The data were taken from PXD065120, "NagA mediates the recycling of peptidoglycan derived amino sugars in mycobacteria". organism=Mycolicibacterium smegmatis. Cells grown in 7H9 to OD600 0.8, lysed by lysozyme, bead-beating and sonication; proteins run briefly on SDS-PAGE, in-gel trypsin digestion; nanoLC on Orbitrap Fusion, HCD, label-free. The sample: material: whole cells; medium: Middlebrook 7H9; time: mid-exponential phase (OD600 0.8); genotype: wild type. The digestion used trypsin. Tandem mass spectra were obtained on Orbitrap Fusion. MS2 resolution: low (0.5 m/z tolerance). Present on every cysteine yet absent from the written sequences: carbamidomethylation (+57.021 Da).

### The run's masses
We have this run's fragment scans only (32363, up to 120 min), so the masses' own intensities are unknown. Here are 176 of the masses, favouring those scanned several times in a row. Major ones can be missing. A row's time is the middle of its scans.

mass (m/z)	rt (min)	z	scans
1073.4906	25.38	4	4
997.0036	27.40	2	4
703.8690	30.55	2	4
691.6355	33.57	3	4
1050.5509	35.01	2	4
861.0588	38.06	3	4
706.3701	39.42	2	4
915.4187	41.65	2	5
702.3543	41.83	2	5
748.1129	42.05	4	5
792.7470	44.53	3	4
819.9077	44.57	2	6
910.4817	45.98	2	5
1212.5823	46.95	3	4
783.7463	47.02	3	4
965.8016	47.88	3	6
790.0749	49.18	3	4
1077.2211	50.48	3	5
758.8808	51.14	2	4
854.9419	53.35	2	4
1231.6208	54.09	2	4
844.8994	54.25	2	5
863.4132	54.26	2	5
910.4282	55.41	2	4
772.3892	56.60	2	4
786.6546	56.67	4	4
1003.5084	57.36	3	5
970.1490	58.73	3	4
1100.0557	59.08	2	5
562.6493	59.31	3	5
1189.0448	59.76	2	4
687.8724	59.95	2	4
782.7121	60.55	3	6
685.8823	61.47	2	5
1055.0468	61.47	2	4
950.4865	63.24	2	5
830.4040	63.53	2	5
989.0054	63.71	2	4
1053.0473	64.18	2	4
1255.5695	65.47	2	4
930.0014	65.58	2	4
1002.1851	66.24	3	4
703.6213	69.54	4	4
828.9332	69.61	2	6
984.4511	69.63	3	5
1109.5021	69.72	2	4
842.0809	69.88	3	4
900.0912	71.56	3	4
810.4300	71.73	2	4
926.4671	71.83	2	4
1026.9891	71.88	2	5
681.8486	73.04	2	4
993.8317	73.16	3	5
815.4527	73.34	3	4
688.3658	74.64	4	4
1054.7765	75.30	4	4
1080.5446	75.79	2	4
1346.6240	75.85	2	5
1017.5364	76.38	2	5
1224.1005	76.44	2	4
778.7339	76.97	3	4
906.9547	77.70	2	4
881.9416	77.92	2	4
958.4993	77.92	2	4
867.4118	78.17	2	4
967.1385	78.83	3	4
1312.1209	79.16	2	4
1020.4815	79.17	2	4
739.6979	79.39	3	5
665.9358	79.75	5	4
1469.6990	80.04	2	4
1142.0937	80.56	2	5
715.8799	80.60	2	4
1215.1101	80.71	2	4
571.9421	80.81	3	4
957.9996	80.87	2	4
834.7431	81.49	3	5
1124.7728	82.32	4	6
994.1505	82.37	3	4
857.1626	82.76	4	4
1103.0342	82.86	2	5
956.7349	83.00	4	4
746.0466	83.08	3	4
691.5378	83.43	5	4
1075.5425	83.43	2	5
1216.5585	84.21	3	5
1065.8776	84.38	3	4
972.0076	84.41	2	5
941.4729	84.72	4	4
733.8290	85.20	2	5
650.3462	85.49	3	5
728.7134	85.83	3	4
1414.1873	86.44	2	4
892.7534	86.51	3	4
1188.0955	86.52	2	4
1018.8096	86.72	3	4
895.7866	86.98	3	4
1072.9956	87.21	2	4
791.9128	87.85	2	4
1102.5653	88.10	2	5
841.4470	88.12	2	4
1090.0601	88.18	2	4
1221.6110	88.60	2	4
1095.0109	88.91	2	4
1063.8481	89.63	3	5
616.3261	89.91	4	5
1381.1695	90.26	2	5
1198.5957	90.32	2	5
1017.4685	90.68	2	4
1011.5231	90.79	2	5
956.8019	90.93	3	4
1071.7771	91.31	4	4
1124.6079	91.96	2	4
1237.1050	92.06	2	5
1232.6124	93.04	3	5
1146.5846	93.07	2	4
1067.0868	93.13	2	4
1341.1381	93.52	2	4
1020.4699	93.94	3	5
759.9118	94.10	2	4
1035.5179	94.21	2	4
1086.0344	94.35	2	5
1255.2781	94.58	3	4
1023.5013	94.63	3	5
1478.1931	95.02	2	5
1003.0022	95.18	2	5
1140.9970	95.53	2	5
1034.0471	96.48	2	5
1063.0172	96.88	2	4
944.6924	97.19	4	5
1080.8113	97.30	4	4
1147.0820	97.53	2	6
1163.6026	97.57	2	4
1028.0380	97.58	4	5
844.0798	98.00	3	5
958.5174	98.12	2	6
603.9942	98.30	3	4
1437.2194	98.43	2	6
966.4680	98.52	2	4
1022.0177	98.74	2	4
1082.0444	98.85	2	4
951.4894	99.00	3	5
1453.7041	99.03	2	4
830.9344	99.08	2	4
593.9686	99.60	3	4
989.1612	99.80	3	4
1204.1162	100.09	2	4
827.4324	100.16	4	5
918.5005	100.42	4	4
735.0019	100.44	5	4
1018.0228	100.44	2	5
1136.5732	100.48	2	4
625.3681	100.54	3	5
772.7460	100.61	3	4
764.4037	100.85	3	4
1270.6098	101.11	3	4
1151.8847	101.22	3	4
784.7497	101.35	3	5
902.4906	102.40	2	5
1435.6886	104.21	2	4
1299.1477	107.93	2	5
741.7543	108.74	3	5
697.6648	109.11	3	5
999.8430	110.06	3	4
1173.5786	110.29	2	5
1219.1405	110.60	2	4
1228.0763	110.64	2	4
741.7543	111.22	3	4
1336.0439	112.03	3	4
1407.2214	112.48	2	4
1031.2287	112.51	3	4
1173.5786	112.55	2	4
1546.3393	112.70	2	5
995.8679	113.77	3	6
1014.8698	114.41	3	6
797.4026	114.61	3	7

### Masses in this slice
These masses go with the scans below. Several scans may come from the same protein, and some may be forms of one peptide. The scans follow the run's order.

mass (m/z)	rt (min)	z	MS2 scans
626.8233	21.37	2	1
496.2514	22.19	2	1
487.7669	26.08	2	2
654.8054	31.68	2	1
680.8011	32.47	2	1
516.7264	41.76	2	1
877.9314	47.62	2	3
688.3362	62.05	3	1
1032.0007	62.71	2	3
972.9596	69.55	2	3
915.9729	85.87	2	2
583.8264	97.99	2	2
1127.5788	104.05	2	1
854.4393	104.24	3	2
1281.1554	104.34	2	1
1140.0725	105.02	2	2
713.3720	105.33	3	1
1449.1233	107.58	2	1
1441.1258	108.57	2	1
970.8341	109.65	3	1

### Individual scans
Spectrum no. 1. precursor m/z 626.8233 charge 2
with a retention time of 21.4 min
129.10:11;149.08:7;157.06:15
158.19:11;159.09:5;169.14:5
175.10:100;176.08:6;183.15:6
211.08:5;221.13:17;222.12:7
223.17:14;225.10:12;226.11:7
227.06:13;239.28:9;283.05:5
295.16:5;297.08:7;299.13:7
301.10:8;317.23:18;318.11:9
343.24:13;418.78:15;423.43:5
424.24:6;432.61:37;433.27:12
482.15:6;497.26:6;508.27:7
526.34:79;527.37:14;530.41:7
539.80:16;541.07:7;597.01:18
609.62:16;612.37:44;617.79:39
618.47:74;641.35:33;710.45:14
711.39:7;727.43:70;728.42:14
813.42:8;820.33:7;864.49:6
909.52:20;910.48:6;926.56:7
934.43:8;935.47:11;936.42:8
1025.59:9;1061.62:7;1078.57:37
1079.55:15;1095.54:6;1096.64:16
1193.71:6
Proposed peptide: RAVLGDDHVDR
Probability: 99%
Protein: 3-oxoadipate enol-lactone hydrolase/4-carboxymuconolactone decarboxylase (MSMEI_2542, I7FBV6)
Assignments: y1 175.10 | y4 526.34 | y5 641.35 | y7 813.42 | y8 926.56 | y9 1025.59 | y10 1096.64 | b5 497.26 | b6 612.37 | b7 727.43 | b8 864.49 | b8(2+) 432.61 | b10 1078.57 | y1-H2O 157.06 | y4-H2O 508.27 | y8-NH3 909.52 | b2-NH3 211.08 | b4-NH3 423.43 | b7-NH3 710.45 | b10-NH3 1061.62 | a1 129.10 | a3 299.13 | b10(2+) or y10-H2O(2+) 539.80 | parent-H2O(2+) 617.79 | y4 iso1 527.37 | b7-NH3 iso1 711.39 | b7 iso1 728.42 | y8-NH3 iso1 910.48

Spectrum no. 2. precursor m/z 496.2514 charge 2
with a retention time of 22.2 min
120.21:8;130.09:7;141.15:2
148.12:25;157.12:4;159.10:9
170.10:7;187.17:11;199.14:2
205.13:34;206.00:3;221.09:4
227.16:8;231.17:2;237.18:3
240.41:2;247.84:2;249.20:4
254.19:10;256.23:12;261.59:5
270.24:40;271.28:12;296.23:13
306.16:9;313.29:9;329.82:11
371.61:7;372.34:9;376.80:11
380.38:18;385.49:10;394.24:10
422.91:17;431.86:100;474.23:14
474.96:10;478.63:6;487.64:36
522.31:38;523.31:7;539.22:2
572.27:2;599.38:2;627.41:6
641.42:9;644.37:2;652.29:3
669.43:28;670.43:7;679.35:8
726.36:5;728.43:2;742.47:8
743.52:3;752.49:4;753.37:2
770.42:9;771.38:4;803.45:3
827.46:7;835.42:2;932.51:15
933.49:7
Proposed peptide: RRPEFTGE
Probability: 99%
Protein: Delta3,5-delta2,4-dienoyl-CoA isomerase (MSMEG_6353, A0R5Y0)
Assignments: y1 148.12 | y2 205.13 | y3 306.16 | y6 679.35 | y7 835.42 | b2 313.29 | b4 539.22 | b4(2+) 270.24 | b6(2+) 394.24 | b7(2+) 422.91 | y1-H2O 130.09 | y2-H2O 187.17 | b2-NH3 296.23 | b4-NH3 522.31 | b5-NH3 669.43 | b6-NH3 770.42 | b7-NH3 827.46 | parent-H2O(2+) 487.64 | Imm-F 120.21 | b4-NH3 iso1 523.31 | b5-NH3 iso1 670.43 | b6-NH3 iso1 771.38

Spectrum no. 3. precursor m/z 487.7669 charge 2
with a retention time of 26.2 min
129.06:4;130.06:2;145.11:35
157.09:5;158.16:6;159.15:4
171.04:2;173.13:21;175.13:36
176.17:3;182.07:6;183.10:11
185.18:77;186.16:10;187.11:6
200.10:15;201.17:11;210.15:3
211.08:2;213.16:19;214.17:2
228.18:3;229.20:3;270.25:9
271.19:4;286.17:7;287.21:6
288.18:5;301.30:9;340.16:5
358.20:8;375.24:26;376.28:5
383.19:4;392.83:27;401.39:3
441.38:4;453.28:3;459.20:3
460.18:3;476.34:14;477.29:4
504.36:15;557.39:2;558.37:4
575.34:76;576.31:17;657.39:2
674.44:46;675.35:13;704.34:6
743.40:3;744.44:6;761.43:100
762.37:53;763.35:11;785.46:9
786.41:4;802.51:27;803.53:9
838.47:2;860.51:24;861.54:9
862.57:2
Proposed peptide: TAQVAESLR
Probability: 99%
Protein: Delta3,5-delta2,4-dienoyl-CoA isomerase (MSMEG_6353, A0R5Y0)
Assignments: y1 175.13 | y3 375.24 | y4 504.36 | y5 575.34 | y6 674.44 | y7 802.51 | b2 173.13 | b3 301.30 | y1-H2O 157.09 | y1-NH3 158.16 | y2-H2O 270.25 | y3-NH3 358.20 | y5-H2O 557.39 | y5-NH3 558.37 | y6-NH3 657.39 | y7-NH3 785.46 | y7-H2O(2+) 392.83 | b4-NH3 383.19 | b5-H2O 453.28 | a2 145.11 | y3 iso1 376.28 | y5 iso1 576.31 | y6 iso1 675.35 | y7-NH3 iso1 786.41 | y7 iso1 803.53

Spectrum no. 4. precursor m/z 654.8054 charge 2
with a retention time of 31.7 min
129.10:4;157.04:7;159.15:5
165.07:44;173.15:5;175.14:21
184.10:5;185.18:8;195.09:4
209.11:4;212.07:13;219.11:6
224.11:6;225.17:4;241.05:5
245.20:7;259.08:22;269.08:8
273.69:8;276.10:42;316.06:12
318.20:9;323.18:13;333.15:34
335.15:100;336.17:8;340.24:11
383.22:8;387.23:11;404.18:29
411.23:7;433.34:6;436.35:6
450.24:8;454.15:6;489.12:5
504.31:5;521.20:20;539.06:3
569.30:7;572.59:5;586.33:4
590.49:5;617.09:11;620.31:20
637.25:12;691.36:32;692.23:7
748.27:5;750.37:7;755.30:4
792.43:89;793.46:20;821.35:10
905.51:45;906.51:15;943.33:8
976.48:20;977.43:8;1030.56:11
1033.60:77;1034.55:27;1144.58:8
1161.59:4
Proposed peptide: M[+15.9949]QGAITAVADCR
Probability: 99%
Protein: Delta3,5-delta2,4-dienoyl-CoA isomerase (MSMEG_6353, A0R5Y0)
Assignments: y1 175.14 | y2 335.15 | y3 450.24 | y4 521.20 | y5 620.31 | y6 691.36 | y7 792.43 | y8 905.51 | y9 976.48 | y10 1033.60 | y11 1161.59 | b2 276.10 | b3 333.15 | b4 404.18 | y1-H2O 157.04 | y2-NH3 318.20 | y11-NH3 1144.58 | b2-NH3 259.08 | b3-NH3 316.06 | b4-NH3 387.23 | y6 iso1 692.23 | y7 iso1 793.46 | y8 iso1 906.51 | y9 iso1 977.43 | y10 iso1 1034.55

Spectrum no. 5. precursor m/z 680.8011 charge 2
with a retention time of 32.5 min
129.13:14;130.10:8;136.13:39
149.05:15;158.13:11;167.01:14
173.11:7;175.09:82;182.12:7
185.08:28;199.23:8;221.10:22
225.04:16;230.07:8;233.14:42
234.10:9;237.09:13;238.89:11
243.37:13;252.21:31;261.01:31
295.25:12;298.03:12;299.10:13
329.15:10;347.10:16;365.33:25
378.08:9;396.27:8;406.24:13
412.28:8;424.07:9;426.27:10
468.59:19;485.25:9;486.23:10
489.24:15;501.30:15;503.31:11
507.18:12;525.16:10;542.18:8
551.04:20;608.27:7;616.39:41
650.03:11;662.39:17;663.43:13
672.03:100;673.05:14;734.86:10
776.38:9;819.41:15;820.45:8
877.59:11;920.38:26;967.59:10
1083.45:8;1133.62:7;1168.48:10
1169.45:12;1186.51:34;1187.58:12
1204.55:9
Proposed peptide: EMYTFADRGDR
Probability: 99%
Protein: Histidine--tRNA ligase (hisS, A0QWK7)
Assignments: y1 175.09 | y3 347.10 | y4 503.31 | y10(2+) 616.39 | b2 261.01 | b3 424.07 | b4 525.16 | b10 1186.51 | y3-H2O 329.15 | y4-H2O 485.25 | y4-NH3 486.23 | y8-NH3 920.38 | y9-NH3 1083.45 | b4-H2O 507.18 | b10-H2O 1168.48 | b10-NH3 1169.45 | a2 233.14 | a3 396.27 | parent-H2O(2+) 672.03 | Imm-Y 136.13 | b10 iso1 1187.58

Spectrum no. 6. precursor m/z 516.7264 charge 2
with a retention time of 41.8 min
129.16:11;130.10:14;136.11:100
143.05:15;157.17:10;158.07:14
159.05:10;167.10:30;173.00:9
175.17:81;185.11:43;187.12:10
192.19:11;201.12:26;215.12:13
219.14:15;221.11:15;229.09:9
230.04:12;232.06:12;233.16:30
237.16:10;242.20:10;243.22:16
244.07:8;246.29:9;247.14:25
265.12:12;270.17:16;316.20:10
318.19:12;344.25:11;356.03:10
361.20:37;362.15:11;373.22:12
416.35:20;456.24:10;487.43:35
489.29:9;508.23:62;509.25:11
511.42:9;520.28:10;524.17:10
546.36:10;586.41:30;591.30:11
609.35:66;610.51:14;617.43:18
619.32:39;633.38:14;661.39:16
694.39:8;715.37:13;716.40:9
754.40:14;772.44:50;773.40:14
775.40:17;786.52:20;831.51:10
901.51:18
Proposed peptide: EMYTFADR
Probability: 99%
Protein: Histidine--tRNA ligase (hisS, A0QWK7)
Assignments: y1 175.17 | y3 361.20 | y5 609.35 | y6 772.44 | y1-H2O 157.17 | y5-H2O 591.30 | y6-H2O 754.40 | b2-H2O 243.22 | a2 233.16 | Imm-Y 136.11 | y3 iso1 362.15 | y5 iso1 610.51 | y6 iso1 773.40

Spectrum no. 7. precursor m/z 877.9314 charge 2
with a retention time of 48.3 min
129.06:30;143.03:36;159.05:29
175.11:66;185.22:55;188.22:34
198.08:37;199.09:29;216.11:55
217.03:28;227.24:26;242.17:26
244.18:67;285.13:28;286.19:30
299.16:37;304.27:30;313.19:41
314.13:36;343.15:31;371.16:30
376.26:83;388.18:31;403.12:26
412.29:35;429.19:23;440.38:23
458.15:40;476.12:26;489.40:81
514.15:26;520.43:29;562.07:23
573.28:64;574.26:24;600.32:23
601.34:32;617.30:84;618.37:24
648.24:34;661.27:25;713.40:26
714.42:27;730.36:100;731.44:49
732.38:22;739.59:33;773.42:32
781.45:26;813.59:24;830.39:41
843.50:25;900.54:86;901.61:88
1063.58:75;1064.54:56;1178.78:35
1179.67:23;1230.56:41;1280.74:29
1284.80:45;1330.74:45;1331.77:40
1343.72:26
Proposed peptide: IAGAVLAEEAQEPGDER
Probability: 99%
Protein: 3-oxoadipate enol-lactone hydrolase/4-carboxymuconolactone decarboxylase (MSMEI_2542, I7FBV6)
Assignments: y1 175.11 | y2 304.27 | y4 476.12 | y5 573.28 | y7 830.39 | y8 901.61 | y11 1230.56 | y12 1343.72 | b2 185.22 | b3 242.17 | b4 313.19 | b5 412.29 | y2-H2O 286.19 | a4 285.13 | y5 iso1 574.26

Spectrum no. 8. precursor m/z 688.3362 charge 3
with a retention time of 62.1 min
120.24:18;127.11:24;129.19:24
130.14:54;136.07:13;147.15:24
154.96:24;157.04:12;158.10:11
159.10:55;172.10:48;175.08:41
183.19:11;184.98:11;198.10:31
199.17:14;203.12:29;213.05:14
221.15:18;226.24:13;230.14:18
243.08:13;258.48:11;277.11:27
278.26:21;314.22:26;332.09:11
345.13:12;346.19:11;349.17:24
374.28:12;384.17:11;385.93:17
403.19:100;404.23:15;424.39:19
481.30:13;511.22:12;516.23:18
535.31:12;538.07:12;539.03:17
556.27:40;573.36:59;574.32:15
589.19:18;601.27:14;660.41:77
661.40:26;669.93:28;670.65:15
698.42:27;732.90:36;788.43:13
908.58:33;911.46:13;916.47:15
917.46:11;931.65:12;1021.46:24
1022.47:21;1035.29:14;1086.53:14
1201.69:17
Proposed peptide: TTFEFVHDGLGAQSGIGGGGR
Probability: 99%
Protein: Histidine--tRNA ligase (hisS, A0QWK7)
Assignments: y1 175.08 | y4 346.19 | y5 403.19 | y6 516.23 | y7 573.36 | y8 660.41 | y9 788.43 | y13 1086.53 | y14 1201.69 | y14(2+) 601.27 | y15(2+) 669.93 | b2 203.12 | y7-NH3 556.27 | b3-H2O 332.09 | y11 or b19(2+) 916.47 | Imm-F 120.24 | y5 iso1 404.23 | y8 iso1 661.40

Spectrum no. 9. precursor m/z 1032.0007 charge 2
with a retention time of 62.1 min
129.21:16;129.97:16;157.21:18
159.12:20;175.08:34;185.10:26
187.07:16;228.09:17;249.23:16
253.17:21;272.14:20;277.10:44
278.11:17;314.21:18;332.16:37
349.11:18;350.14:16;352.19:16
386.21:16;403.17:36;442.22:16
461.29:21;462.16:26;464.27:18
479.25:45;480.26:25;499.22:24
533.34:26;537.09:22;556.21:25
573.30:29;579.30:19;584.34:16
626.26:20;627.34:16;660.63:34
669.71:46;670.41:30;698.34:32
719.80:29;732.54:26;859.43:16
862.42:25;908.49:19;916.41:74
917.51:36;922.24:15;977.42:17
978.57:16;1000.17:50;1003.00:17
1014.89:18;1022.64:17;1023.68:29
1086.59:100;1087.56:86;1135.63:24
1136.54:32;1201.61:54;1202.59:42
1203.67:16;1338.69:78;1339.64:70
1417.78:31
Same neutral mass as scan 8, in a different charge state and at about the same time. The peaks in common include that scan's y5, y7, y13, y14 and y15(2+).
Proposed peptide: TTFEFVHDGLGAQSGIGGGGR
Probability: 99%
Protein: Histidine--tRNA ligase (hisS, A0QWK7)
Assignments: y5 403.17 | y7 573.30 | y10 859.43 | y11 916.41 | y13 1086.59 | y14 1201.61 | y15 1338.69 | y15(2+) 669.71 | b3 350.14 | b4 479.25 | b5 626.26 | b7 862.42 | b8 977.42 | y1-H2O 157.21 | y3-NH3 272.14 | y5-NH3 386.21 | y6-NH3 499.22 | y7-NH3 556.21 | b2-H2O 185.10 | b3-H2O 332.16 | b4-H2O 461.29 | b4-NH3 462.16 | y1 or a2 175.08 | y11 iso1 917.51 | y13 iso1 1087.56 | y14 iso1 1202.59 | y15 iso1 1339.64

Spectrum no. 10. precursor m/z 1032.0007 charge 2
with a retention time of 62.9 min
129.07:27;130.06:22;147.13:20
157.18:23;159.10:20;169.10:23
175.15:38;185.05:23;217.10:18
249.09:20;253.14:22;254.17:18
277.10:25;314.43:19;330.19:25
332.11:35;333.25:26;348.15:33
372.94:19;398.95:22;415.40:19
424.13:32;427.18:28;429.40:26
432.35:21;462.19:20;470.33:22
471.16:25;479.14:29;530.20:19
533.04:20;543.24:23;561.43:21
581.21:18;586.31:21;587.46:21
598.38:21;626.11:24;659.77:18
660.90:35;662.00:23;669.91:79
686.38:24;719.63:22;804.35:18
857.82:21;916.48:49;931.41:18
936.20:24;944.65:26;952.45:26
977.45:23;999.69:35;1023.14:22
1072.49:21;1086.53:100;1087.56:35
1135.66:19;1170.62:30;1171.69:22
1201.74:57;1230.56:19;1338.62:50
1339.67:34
The same precursor as scan 9. Shared peaks include that scan's b4, b5, b8, y11, y13, y14, y15 and y15(2+).
Proposed peptide: TTFEFVHDGLGAQSGIGGGGR
Probability: 90%
Protein: Histidine--tRNA ligase (hisS, A0QWK7)
Assignments: y11 916.48 | y13 1086.53 | y14 1201.74 | y15 1338.62 | y15(2+) 669.91 | y16(2+) 719.63 | b4 479.14 | b5 626.11 | b8 977.45 | y1-H2O 157.18 | b2-H2O 185.05 | b3-H2O 332.11 | a5 598.38 | y1 or a2 175.15 | parent-H2O(2+) 1023.14 | y13 iso1 1087.56 | y15 iso1 1339.67

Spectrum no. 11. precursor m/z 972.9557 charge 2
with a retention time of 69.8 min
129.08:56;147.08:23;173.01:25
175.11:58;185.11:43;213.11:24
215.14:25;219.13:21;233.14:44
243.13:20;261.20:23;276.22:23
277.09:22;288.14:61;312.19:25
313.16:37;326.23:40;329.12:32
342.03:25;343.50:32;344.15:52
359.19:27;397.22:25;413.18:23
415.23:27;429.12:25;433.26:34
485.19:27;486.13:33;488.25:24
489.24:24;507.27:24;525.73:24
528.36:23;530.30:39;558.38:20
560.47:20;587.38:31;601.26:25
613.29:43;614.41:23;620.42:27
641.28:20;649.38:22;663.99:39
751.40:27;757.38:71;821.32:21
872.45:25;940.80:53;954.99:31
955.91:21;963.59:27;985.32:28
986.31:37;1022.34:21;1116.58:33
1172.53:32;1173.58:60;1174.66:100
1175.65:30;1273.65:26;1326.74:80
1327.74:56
Proposed peptide: EMTADAPLMLDHLSDSAK
Probability: 99%
Protein: Histidine--tRNA ligase (hisS, A0QWK7)
Assignments: y1 147.08 | y5 507.27 | y6 620.42 | y7 757.38 | y8 872.45 | y9 985.32 | y10 1116.58 | y12 1326.74 | y12(2+) 663.99 | b2 261.20 | b4 433.26 | y1-H2O 129.08 | b2-H2O 243.13 | b3-H2O 344.15 | b4-H2O 415.23 | b5-H2O 530.30 | b6-H2O 601.26 | a2 233.14 | y12 iso1 1327.74

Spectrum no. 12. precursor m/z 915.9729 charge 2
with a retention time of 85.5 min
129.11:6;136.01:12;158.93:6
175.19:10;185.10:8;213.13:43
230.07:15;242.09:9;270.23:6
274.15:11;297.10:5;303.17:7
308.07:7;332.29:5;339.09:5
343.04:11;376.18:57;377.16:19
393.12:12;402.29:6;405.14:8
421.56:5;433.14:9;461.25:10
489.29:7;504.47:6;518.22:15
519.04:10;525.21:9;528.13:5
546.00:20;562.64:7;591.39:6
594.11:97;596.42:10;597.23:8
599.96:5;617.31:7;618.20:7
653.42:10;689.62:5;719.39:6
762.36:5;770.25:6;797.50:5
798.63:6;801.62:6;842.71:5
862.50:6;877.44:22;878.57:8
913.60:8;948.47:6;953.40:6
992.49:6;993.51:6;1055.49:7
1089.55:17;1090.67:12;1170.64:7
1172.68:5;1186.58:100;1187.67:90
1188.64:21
Proposed peptide: GVPDYLPPDSAQFVAVR
Probability: 99%
Protein: Histidine--tRNA ligase (hisS, A0QWK7)
Assignments: y1 175.19 | y2 274.15 | y5 591.39 | y6 719.39 | y8 877.44 | y9 992.49 | y10 1089.55 | y11 1186.58 | y11(2+) 594.11 | a2 129.11 | a6 617.31 | Imm-Y 136.01 | y8 iso1 878.57 | y10 iso1 1090.67 | y11 iso1 1187.67

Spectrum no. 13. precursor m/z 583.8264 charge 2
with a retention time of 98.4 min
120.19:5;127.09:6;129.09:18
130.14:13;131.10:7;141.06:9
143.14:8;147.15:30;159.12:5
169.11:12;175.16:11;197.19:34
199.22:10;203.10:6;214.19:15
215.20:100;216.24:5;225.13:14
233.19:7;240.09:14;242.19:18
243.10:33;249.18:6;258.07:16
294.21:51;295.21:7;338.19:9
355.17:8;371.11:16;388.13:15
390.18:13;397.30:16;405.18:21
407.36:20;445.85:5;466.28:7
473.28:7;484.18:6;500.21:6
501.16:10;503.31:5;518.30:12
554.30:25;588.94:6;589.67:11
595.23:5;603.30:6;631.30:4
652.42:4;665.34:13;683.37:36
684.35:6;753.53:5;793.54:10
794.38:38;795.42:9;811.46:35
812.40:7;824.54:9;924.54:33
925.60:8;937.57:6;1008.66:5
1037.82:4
Proposed peptide: ELLQEFLFK
Probability: 99%
Protein: Histidine--tRNA ligase (hisS, A0QWK7)
Assignments: y1 147.15 | y2 294.21 | y3 407.36 | y4 554.30 | y5 683.37 | y6 811.46 | y7 924.54 | b2 243.10 | b4 484.18 | y1-H2O 129.09 | y3-NH3 390.18 | y5-H2O 665.34 | y6-H2O 793.54 | y6-NH3 794.38 | y6-H2O(2+) 397.30 | b2-H2O 225.13 | b3-H2O 338.19 | b4-H2O 466.28 | a2 215.20 | Imm-F 120.19 | y5 iso1 684.35 | y6-NH3 iso1 795.42 | y6 iso1 812.40 | y7 iso1 925.60

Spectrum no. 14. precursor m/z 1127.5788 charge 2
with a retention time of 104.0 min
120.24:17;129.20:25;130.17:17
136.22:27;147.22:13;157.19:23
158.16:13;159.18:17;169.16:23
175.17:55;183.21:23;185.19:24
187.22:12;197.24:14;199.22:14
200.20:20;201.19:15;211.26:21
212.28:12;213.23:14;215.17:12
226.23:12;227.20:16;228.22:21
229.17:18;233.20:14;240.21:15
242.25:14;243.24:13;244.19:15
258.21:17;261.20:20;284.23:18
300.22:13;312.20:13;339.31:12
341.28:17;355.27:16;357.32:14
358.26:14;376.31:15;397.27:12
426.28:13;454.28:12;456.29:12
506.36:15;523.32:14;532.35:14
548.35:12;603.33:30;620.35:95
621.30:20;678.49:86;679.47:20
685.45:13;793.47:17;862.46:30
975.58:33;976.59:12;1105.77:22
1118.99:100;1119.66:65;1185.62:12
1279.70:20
Proposed peptide: RAGYGDIELPIFEDTALFAR
Probability: 90%
Protein: Histidine--tRNA ligase (hisS, A0QWK7)
Assignments: y1 175.17 | y4 506.36 | y6 678.49 | y7 793.47 | y11 1279.70 | b2 228.22 | b6 620.35 | b8 862.46 | b9 975.58 | b11 1185.62 | y1-H2O 157.19 | y3-NH3 376.31 | b2-NH3 211.26 | b6-NH3 603.33 | a1 129.20 | a2 200.20 | parent-H2O(2+) 1118.99 | Imm-F 120.24 | Imm-Y 136.22 | b6 iso1 621.30 | y6 iso1 679.47 | b9 iso1 976.59

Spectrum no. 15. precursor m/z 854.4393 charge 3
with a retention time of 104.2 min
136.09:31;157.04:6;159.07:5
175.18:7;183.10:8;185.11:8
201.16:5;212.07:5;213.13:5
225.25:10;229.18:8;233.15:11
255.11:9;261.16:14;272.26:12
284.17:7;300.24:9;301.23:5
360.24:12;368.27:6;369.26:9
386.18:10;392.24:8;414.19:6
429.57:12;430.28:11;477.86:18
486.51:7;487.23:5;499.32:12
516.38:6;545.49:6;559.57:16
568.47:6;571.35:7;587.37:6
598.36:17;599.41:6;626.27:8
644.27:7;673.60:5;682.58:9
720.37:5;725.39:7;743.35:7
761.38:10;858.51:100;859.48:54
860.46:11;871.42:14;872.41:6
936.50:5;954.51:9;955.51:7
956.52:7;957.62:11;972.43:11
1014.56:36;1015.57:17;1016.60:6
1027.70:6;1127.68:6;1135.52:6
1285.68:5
Proposed peptide: EHFETVQTYLDALGVPYVINPR
Probability: 99%
Protein: Histidine--tRNA ligase (hisS, A0QWK7)
Assignments: y1 175.18 | y3 386.18 | y4 499.32 | y5 598.36 | y6 761.38 | y7 858.51 | y8 957.62 | y9 1014.56 | y10 1127.68 | b3 414.19 | b5 644.27 | b6 743.35 | b7 871.42 | b8 972.43 | b9 1135.52 | b9(2+) 568.47 | b11(2+) 682.58 | y1-H2O 157.04 | y2-NH3 255.11 | y3-H2O 368.27 | y3-NH3 369.26 | b5-H2O 626.27 | b6-H2O 725.39 | b8-H2O 954.51 | b8-H2O(2+) 477.86 | y2 or b4(2+) 272.26 | Imm-Y 136.09 | y5 iso1 599.41 | y7 iso1 859.48 | b7 iso1 872.41 | y9 iso1 1015.57

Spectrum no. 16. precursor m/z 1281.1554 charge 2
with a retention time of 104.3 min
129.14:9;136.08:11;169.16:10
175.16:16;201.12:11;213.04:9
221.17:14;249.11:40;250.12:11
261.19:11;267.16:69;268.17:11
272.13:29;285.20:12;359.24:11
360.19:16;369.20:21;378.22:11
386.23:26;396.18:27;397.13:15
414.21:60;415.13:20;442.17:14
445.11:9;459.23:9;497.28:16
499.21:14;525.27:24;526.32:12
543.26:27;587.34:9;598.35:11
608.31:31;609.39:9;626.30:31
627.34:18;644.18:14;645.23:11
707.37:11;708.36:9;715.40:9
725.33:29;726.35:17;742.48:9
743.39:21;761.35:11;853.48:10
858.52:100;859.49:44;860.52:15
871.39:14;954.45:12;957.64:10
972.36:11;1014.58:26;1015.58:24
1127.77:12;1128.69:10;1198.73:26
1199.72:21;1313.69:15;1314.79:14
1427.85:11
Same neutral mass as scan 15, at another charge and at about the same time. The peaks in common include that scan's y1, y4, y5, y6, y7, y8, y9 and y10.
Proposed peptide: EHFETVQTYLDALGVPYVINPR
Probability: 99%
Protein: Histidine--tRNA ligase (hisS, A0QWK7)
Assignments: y1 175.16 | y2 272.13 | y4 499.21 | y5 598.35 | y6 761.35 | y7 858.52 | y8 957.64 | y9 1014.58 | y10 1127.77 | y11 1198.73 | y12 1313.69 | b2 267.16 | b3 414.21 | b4 543.26 | b5 644.18 | b6 743.39 | b7 871.39 | b8 972.36 | y3-NH3 369.20 | b2-H2O 249.11 | b3-H2O 396.18 | b4-H2O 525.27 | b5-H2O 626.30 | b6-H2O 725.33 | b7-H2O 853.48 | b8-H2O 954.45 | a6 715.40 | y3 or a3 386.23 | Imm-Y 136.08 | b3 iso1 415.13 | b6-H2O iso1 726.35 | y7 iso1 859.49 | y10 iso1 1128.69 | y11 iso1 1199.72 | y12 iso1 1314.79

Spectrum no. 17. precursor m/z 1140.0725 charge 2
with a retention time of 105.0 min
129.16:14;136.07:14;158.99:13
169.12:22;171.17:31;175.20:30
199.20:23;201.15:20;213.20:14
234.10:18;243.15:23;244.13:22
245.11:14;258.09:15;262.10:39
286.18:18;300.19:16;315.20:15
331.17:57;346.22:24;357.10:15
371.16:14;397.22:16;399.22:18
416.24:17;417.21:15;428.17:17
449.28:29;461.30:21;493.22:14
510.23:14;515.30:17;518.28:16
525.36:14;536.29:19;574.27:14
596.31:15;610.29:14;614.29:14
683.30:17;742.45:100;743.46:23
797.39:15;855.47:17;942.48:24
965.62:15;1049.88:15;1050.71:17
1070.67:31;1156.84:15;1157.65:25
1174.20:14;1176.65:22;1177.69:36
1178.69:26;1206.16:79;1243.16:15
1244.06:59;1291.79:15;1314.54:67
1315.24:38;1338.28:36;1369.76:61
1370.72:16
Proposed peptide: NFSYGLDLPAMGASLPALDAGAK
Probability: 99%
Protein: Delta3,5-delta2,4-dienoyl-CoA isomerase (MSMEG_6353, A0R5Y0)
Assignments: y4 346.22 | y5 461.30 | y6 574.27 | y8 742.45 | y9 855.47 | y10 942.48 | y12 1070.67 | y15 1369.76 | b2 262.10 | b7 797.39 | y1-H2O 129.16 | y2-NH3 201.15 | b3-H2O 331.17 | a2 234.10 | Imm-Y 136.07 | y8 iso1 743.46 | y15 iso1 1370.72

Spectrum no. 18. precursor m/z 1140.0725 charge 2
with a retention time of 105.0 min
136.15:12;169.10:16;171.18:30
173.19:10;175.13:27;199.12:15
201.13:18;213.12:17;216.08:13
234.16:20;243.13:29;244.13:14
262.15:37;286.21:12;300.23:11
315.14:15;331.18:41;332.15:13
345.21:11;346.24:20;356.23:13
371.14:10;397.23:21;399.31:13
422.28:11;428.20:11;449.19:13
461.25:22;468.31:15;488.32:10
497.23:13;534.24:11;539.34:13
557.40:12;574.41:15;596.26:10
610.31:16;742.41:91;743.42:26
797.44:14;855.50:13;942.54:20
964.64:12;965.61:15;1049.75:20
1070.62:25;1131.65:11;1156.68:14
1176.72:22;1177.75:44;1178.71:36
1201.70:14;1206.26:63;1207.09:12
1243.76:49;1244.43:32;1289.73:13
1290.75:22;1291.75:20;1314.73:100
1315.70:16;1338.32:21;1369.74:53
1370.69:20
The same precursor as scan 17 and at about the same time. Shared peaks include scan 17's y4, y5, y6, y8, y9, y10, y12 and y15.
Proposed peptide: NFSYGLDLPAMGASLPALDAGAK
Probability: 99%
Protein: Delta3,5-delta2,4-dienoyl-CoA isomerase (MSMEG_6353, A0R5Y0)
Assignments: y4 346.24 | y5 461.25 | y6 574.41 | y8 742.41 | y9 855.50 | y10 942.54 | y12 1070.62 | y13 1201.70 | y15 1369.74 | b2 262.15 | b7 797.44 | y2-NH3 201.13 | b3-H2O 331.18 | a2 234.16 | Imm-Y 136.15 | y8 iso1 743.42 | y15 iso1 1370.69

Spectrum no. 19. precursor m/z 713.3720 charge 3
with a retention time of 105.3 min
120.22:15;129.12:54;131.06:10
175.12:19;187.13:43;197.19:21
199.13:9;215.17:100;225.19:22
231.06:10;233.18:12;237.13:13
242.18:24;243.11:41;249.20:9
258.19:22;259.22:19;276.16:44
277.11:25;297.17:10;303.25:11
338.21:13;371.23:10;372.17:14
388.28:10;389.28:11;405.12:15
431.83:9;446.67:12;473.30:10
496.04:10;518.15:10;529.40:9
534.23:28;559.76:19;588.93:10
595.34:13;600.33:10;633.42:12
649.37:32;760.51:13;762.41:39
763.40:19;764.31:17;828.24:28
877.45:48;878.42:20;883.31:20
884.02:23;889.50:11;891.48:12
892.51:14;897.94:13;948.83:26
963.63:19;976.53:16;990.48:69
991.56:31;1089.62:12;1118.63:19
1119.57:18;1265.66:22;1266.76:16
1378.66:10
Compared with scan 13, the neutral mass is about 971.46 Da heavier. Recurring here: that scan's b2. Shifted by that mass: scan 13's y1 to 1118.63 (y9 here), y2 to 1265.66 (y10 here), y3 to 1378.66 (y11 here).
Proposed peptide: ELLQEFLFKLDLDEETR
Probability: 99%
Protein: Histidine--tRNA ligase (hisS, A0QWK7)
Assignments: y1 175.12 | y2 276.16 | y3 405.12 | y4 534.23 | y5 649.37 | y6 762.41 | y7 877.45 | y8 990.48 | y8(2+) 496.04 | y9 1118.63 | y9(2+) 559.76 | y10 1265.66 | y10(2+) 633.42 | y11 1378.66 | y13(2+) 828.24 | y15(2+) 948.83 | b2 243.11 | b6 760.51 | y2-H2O 258.19 | b2-H2O 225.19 | b3-H2O 338.21 | b5-H2O 595.34 | a2 215.17 | Imm-F 120.22 | y7 iso1 878.42 | y8 iso1 991.56 | y10 iso1 1266.76

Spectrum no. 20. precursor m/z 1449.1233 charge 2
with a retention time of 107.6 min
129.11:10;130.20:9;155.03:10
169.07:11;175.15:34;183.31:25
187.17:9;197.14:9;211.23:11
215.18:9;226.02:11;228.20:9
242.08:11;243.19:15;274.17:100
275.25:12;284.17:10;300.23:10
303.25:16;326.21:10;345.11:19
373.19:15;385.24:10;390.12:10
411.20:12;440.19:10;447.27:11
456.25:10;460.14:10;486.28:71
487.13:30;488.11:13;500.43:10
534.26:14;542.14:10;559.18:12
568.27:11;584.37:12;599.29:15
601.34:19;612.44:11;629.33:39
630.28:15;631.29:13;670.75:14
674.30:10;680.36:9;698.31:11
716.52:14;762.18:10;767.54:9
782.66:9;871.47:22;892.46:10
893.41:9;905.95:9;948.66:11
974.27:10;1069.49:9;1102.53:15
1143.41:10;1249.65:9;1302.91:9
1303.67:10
Proposed peptide: GNAM[+15.9949]GPAFWEEMPDVFGTLDDDPDVR
Probability: 85%
Protein: Delta3,5-delta2,4-dienoyl-CoA isomerase (MSMEG_6353, A0R5Y0)
Assignments: y1 175.15 | y2 274.17 | y4 486.28 | y5 601.34 | y10 1102.53 | y11 1249.65 | b3 243.19 | b4 390.12 | b5 447.27 | y6-H2O 698.31 | b2-NH3 155.03 | b3-NH3 226.02 | b4-NH3 373.19 | a3 215.18 | y4 iso1 487.13

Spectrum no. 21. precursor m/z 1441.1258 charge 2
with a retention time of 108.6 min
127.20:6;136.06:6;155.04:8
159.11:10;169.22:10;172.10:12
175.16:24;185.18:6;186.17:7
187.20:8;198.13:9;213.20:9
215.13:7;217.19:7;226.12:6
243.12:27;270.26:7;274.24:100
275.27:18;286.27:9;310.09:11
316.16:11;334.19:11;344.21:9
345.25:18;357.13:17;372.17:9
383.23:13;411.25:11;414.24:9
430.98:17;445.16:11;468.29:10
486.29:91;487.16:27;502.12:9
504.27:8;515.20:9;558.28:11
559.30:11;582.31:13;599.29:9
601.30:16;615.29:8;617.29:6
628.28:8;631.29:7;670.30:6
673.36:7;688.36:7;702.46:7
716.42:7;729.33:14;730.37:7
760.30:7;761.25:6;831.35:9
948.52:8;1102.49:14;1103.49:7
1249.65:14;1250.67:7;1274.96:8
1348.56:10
Compared with scan 20, the neutral mass is about 15.99 Da lighter. Shared peaks include scan 20's b3, y1, y2, y4, y5, y10 and y11.
Proposed peptide: GNAMGPAFWEEMPDVFGTLDDDPDVR
Probability: 98%
Protein: Delta3,5-delta2,4-dienoyl-CoA isomerase (MSMEG_6353, A0R5Y0)
Assignments: y1 175.16 | y2 274.24 | y4 486.29 | y5 601.30 | y6 716.42 | y7 831.35 | y10 1102.49 | y11 1249.65 | y12 1348.56 | b2 172.10 | b3 243.12 | b7 599.29 | y3-NH3 372.17 | y4-H2O 468.29 | b2-NH3 155.04 | b3-NH3 226.12 | b4-NH3 357.13 | b5-NH3 414.24 | b7-NH3 582.31 | b8-NH3 729.33 | a3 215.13 | Imm-W 159.11 | y4 iso1 487.16 | b8-NH3 iso1 730.37 | y10 iso1 1103.49 | y11 iso1 1250.67

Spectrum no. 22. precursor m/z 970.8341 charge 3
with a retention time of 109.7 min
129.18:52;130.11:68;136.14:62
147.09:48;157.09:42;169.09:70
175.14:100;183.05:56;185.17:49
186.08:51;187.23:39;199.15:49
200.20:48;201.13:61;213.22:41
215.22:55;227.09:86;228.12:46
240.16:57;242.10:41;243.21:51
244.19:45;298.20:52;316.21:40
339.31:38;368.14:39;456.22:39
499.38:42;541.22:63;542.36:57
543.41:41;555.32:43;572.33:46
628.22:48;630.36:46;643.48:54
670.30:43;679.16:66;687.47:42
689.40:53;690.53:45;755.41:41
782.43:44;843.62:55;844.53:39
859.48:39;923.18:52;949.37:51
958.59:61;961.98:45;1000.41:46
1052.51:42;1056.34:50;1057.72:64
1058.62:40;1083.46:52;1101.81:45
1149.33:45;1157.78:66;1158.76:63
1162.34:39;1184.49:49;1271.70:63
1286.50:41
Proposed peptide: ENLIDVVAMSVDDEATTAKLIAEHGLR
Probability: 55%
Protein: thioredoxin-dependent peroxiredoxin (MSMEI_6503, I7GGM3), if the peptide is right
Assignments: y1 175.14 | y14(2+) 755.41 | b12 1286.50 | y1-H2O 157.09

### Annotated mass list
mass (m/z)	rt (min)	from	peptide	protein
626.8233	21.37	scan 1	RAVLGDDHVDR	3-oxoadipate enol-lactone hydrolase/4-carboxymuconolactone decarboxylase (I7FBV6)
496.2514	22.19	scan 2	RRPEFTGE	Delta3,5-delta2,4-dienoyl-CoA isomerase (A0R5Y0)
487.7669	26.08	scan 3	TAQVAESLR	Delta3,5-delta2,4-dienoyl-CoA isomerase (A0R5Y0)
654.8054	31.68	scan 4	M[+15.9949]QGAITAVADCR	Delta3,5-delta2,4-dienoyl-CoA isomerase (A0R5Y0)
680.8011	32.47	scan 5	EMYTFADRGDR	hisS
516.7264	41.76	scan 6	EMYTFADR	hisS
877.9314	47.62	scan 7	IAGAVLAEEAQEPGDER	3-oxoadipate enol-lactone hydrolase/4-carboxymuconolactone decarboxylase (I7FBV6)
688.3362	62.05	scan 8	TTFEFVHDGLGAQSGIGGGGR	hisS
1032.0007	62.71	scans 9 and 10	TTFEFVHDGLGAQSGIGGGGR	hisS
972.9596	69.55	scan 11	EMTADAPLMLDHLSDSAK	hisS
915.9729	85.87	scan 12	GVPDYLPPDSAQFVAVR	hisS
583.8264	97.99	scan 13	ELLQEFLFK	hisS
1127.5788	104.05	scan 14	RAGYGDIELPIFEDTALFAR	hisS
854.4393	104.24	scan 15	EHFETVQTYLDALGVPYVINPR	hisS
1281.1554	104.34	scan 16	EHFETVQTYLDALGVPYVINPR	hisS
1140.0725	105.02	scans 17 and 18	NFSYGLDLPAMGASLPALDAGAK	Delta3,5-delta2,4-dienoyl-CoA isomerase (A0R5Y0)
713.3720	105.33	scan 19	ELLQEFLFKLDLDEETR	hisS
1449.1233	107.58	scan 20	GNAM[+15.9949]GPAFWEEMPDVFGTLDDDPDVR	Delta3,5-delta2,4-dienoyl-CoA isomerase (A0R5Y0)
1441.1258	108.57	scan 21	GNAMGPAFWEEMPDVFGTLDDDPDVR	Delta3,5-delta2,4-dienoyl-CoA isomerase (A0R5Y0)
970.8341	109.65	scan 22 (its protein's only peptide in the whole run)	ENLIDVVAMSVDDEATTAKLIAEHGLR (uncertain)	thioredoxin-dependent peroxiredoxin (I7GGM3), if the peptide is right (rests on one peptide)

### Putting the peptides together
- Scans 1 and 7: 2 peptides of 3-oxoadipate enol-lactone hydrolase/4-carboxymuconolactone decarboxylase (MSMEI_2542, I7FBV6). These scans cover residues 17-27 and 118-134 of its 134 residues.
- Scans 2, 3, 4, 17, 18, 20 and 21: 5 peptides of Delta3,5-delta2,4-dienoyl-CoA isomerase (MSMEG_6353, A0R5Y0). These scans cover residues 27-52, 62-84, 96-107, 230-238 and 264-271 of its 271 residues.
- Scans 5, 6, 8, 9, 10, 11, 12, 13, 14, 15, 16 and 19: 9 peptides of Histidine--tRNA ligase (hisS, A0QWK7). These scans cover residues 15-31, 40-59, 71-81, 184-200, 220-259 and 270-290 of its 426 residues.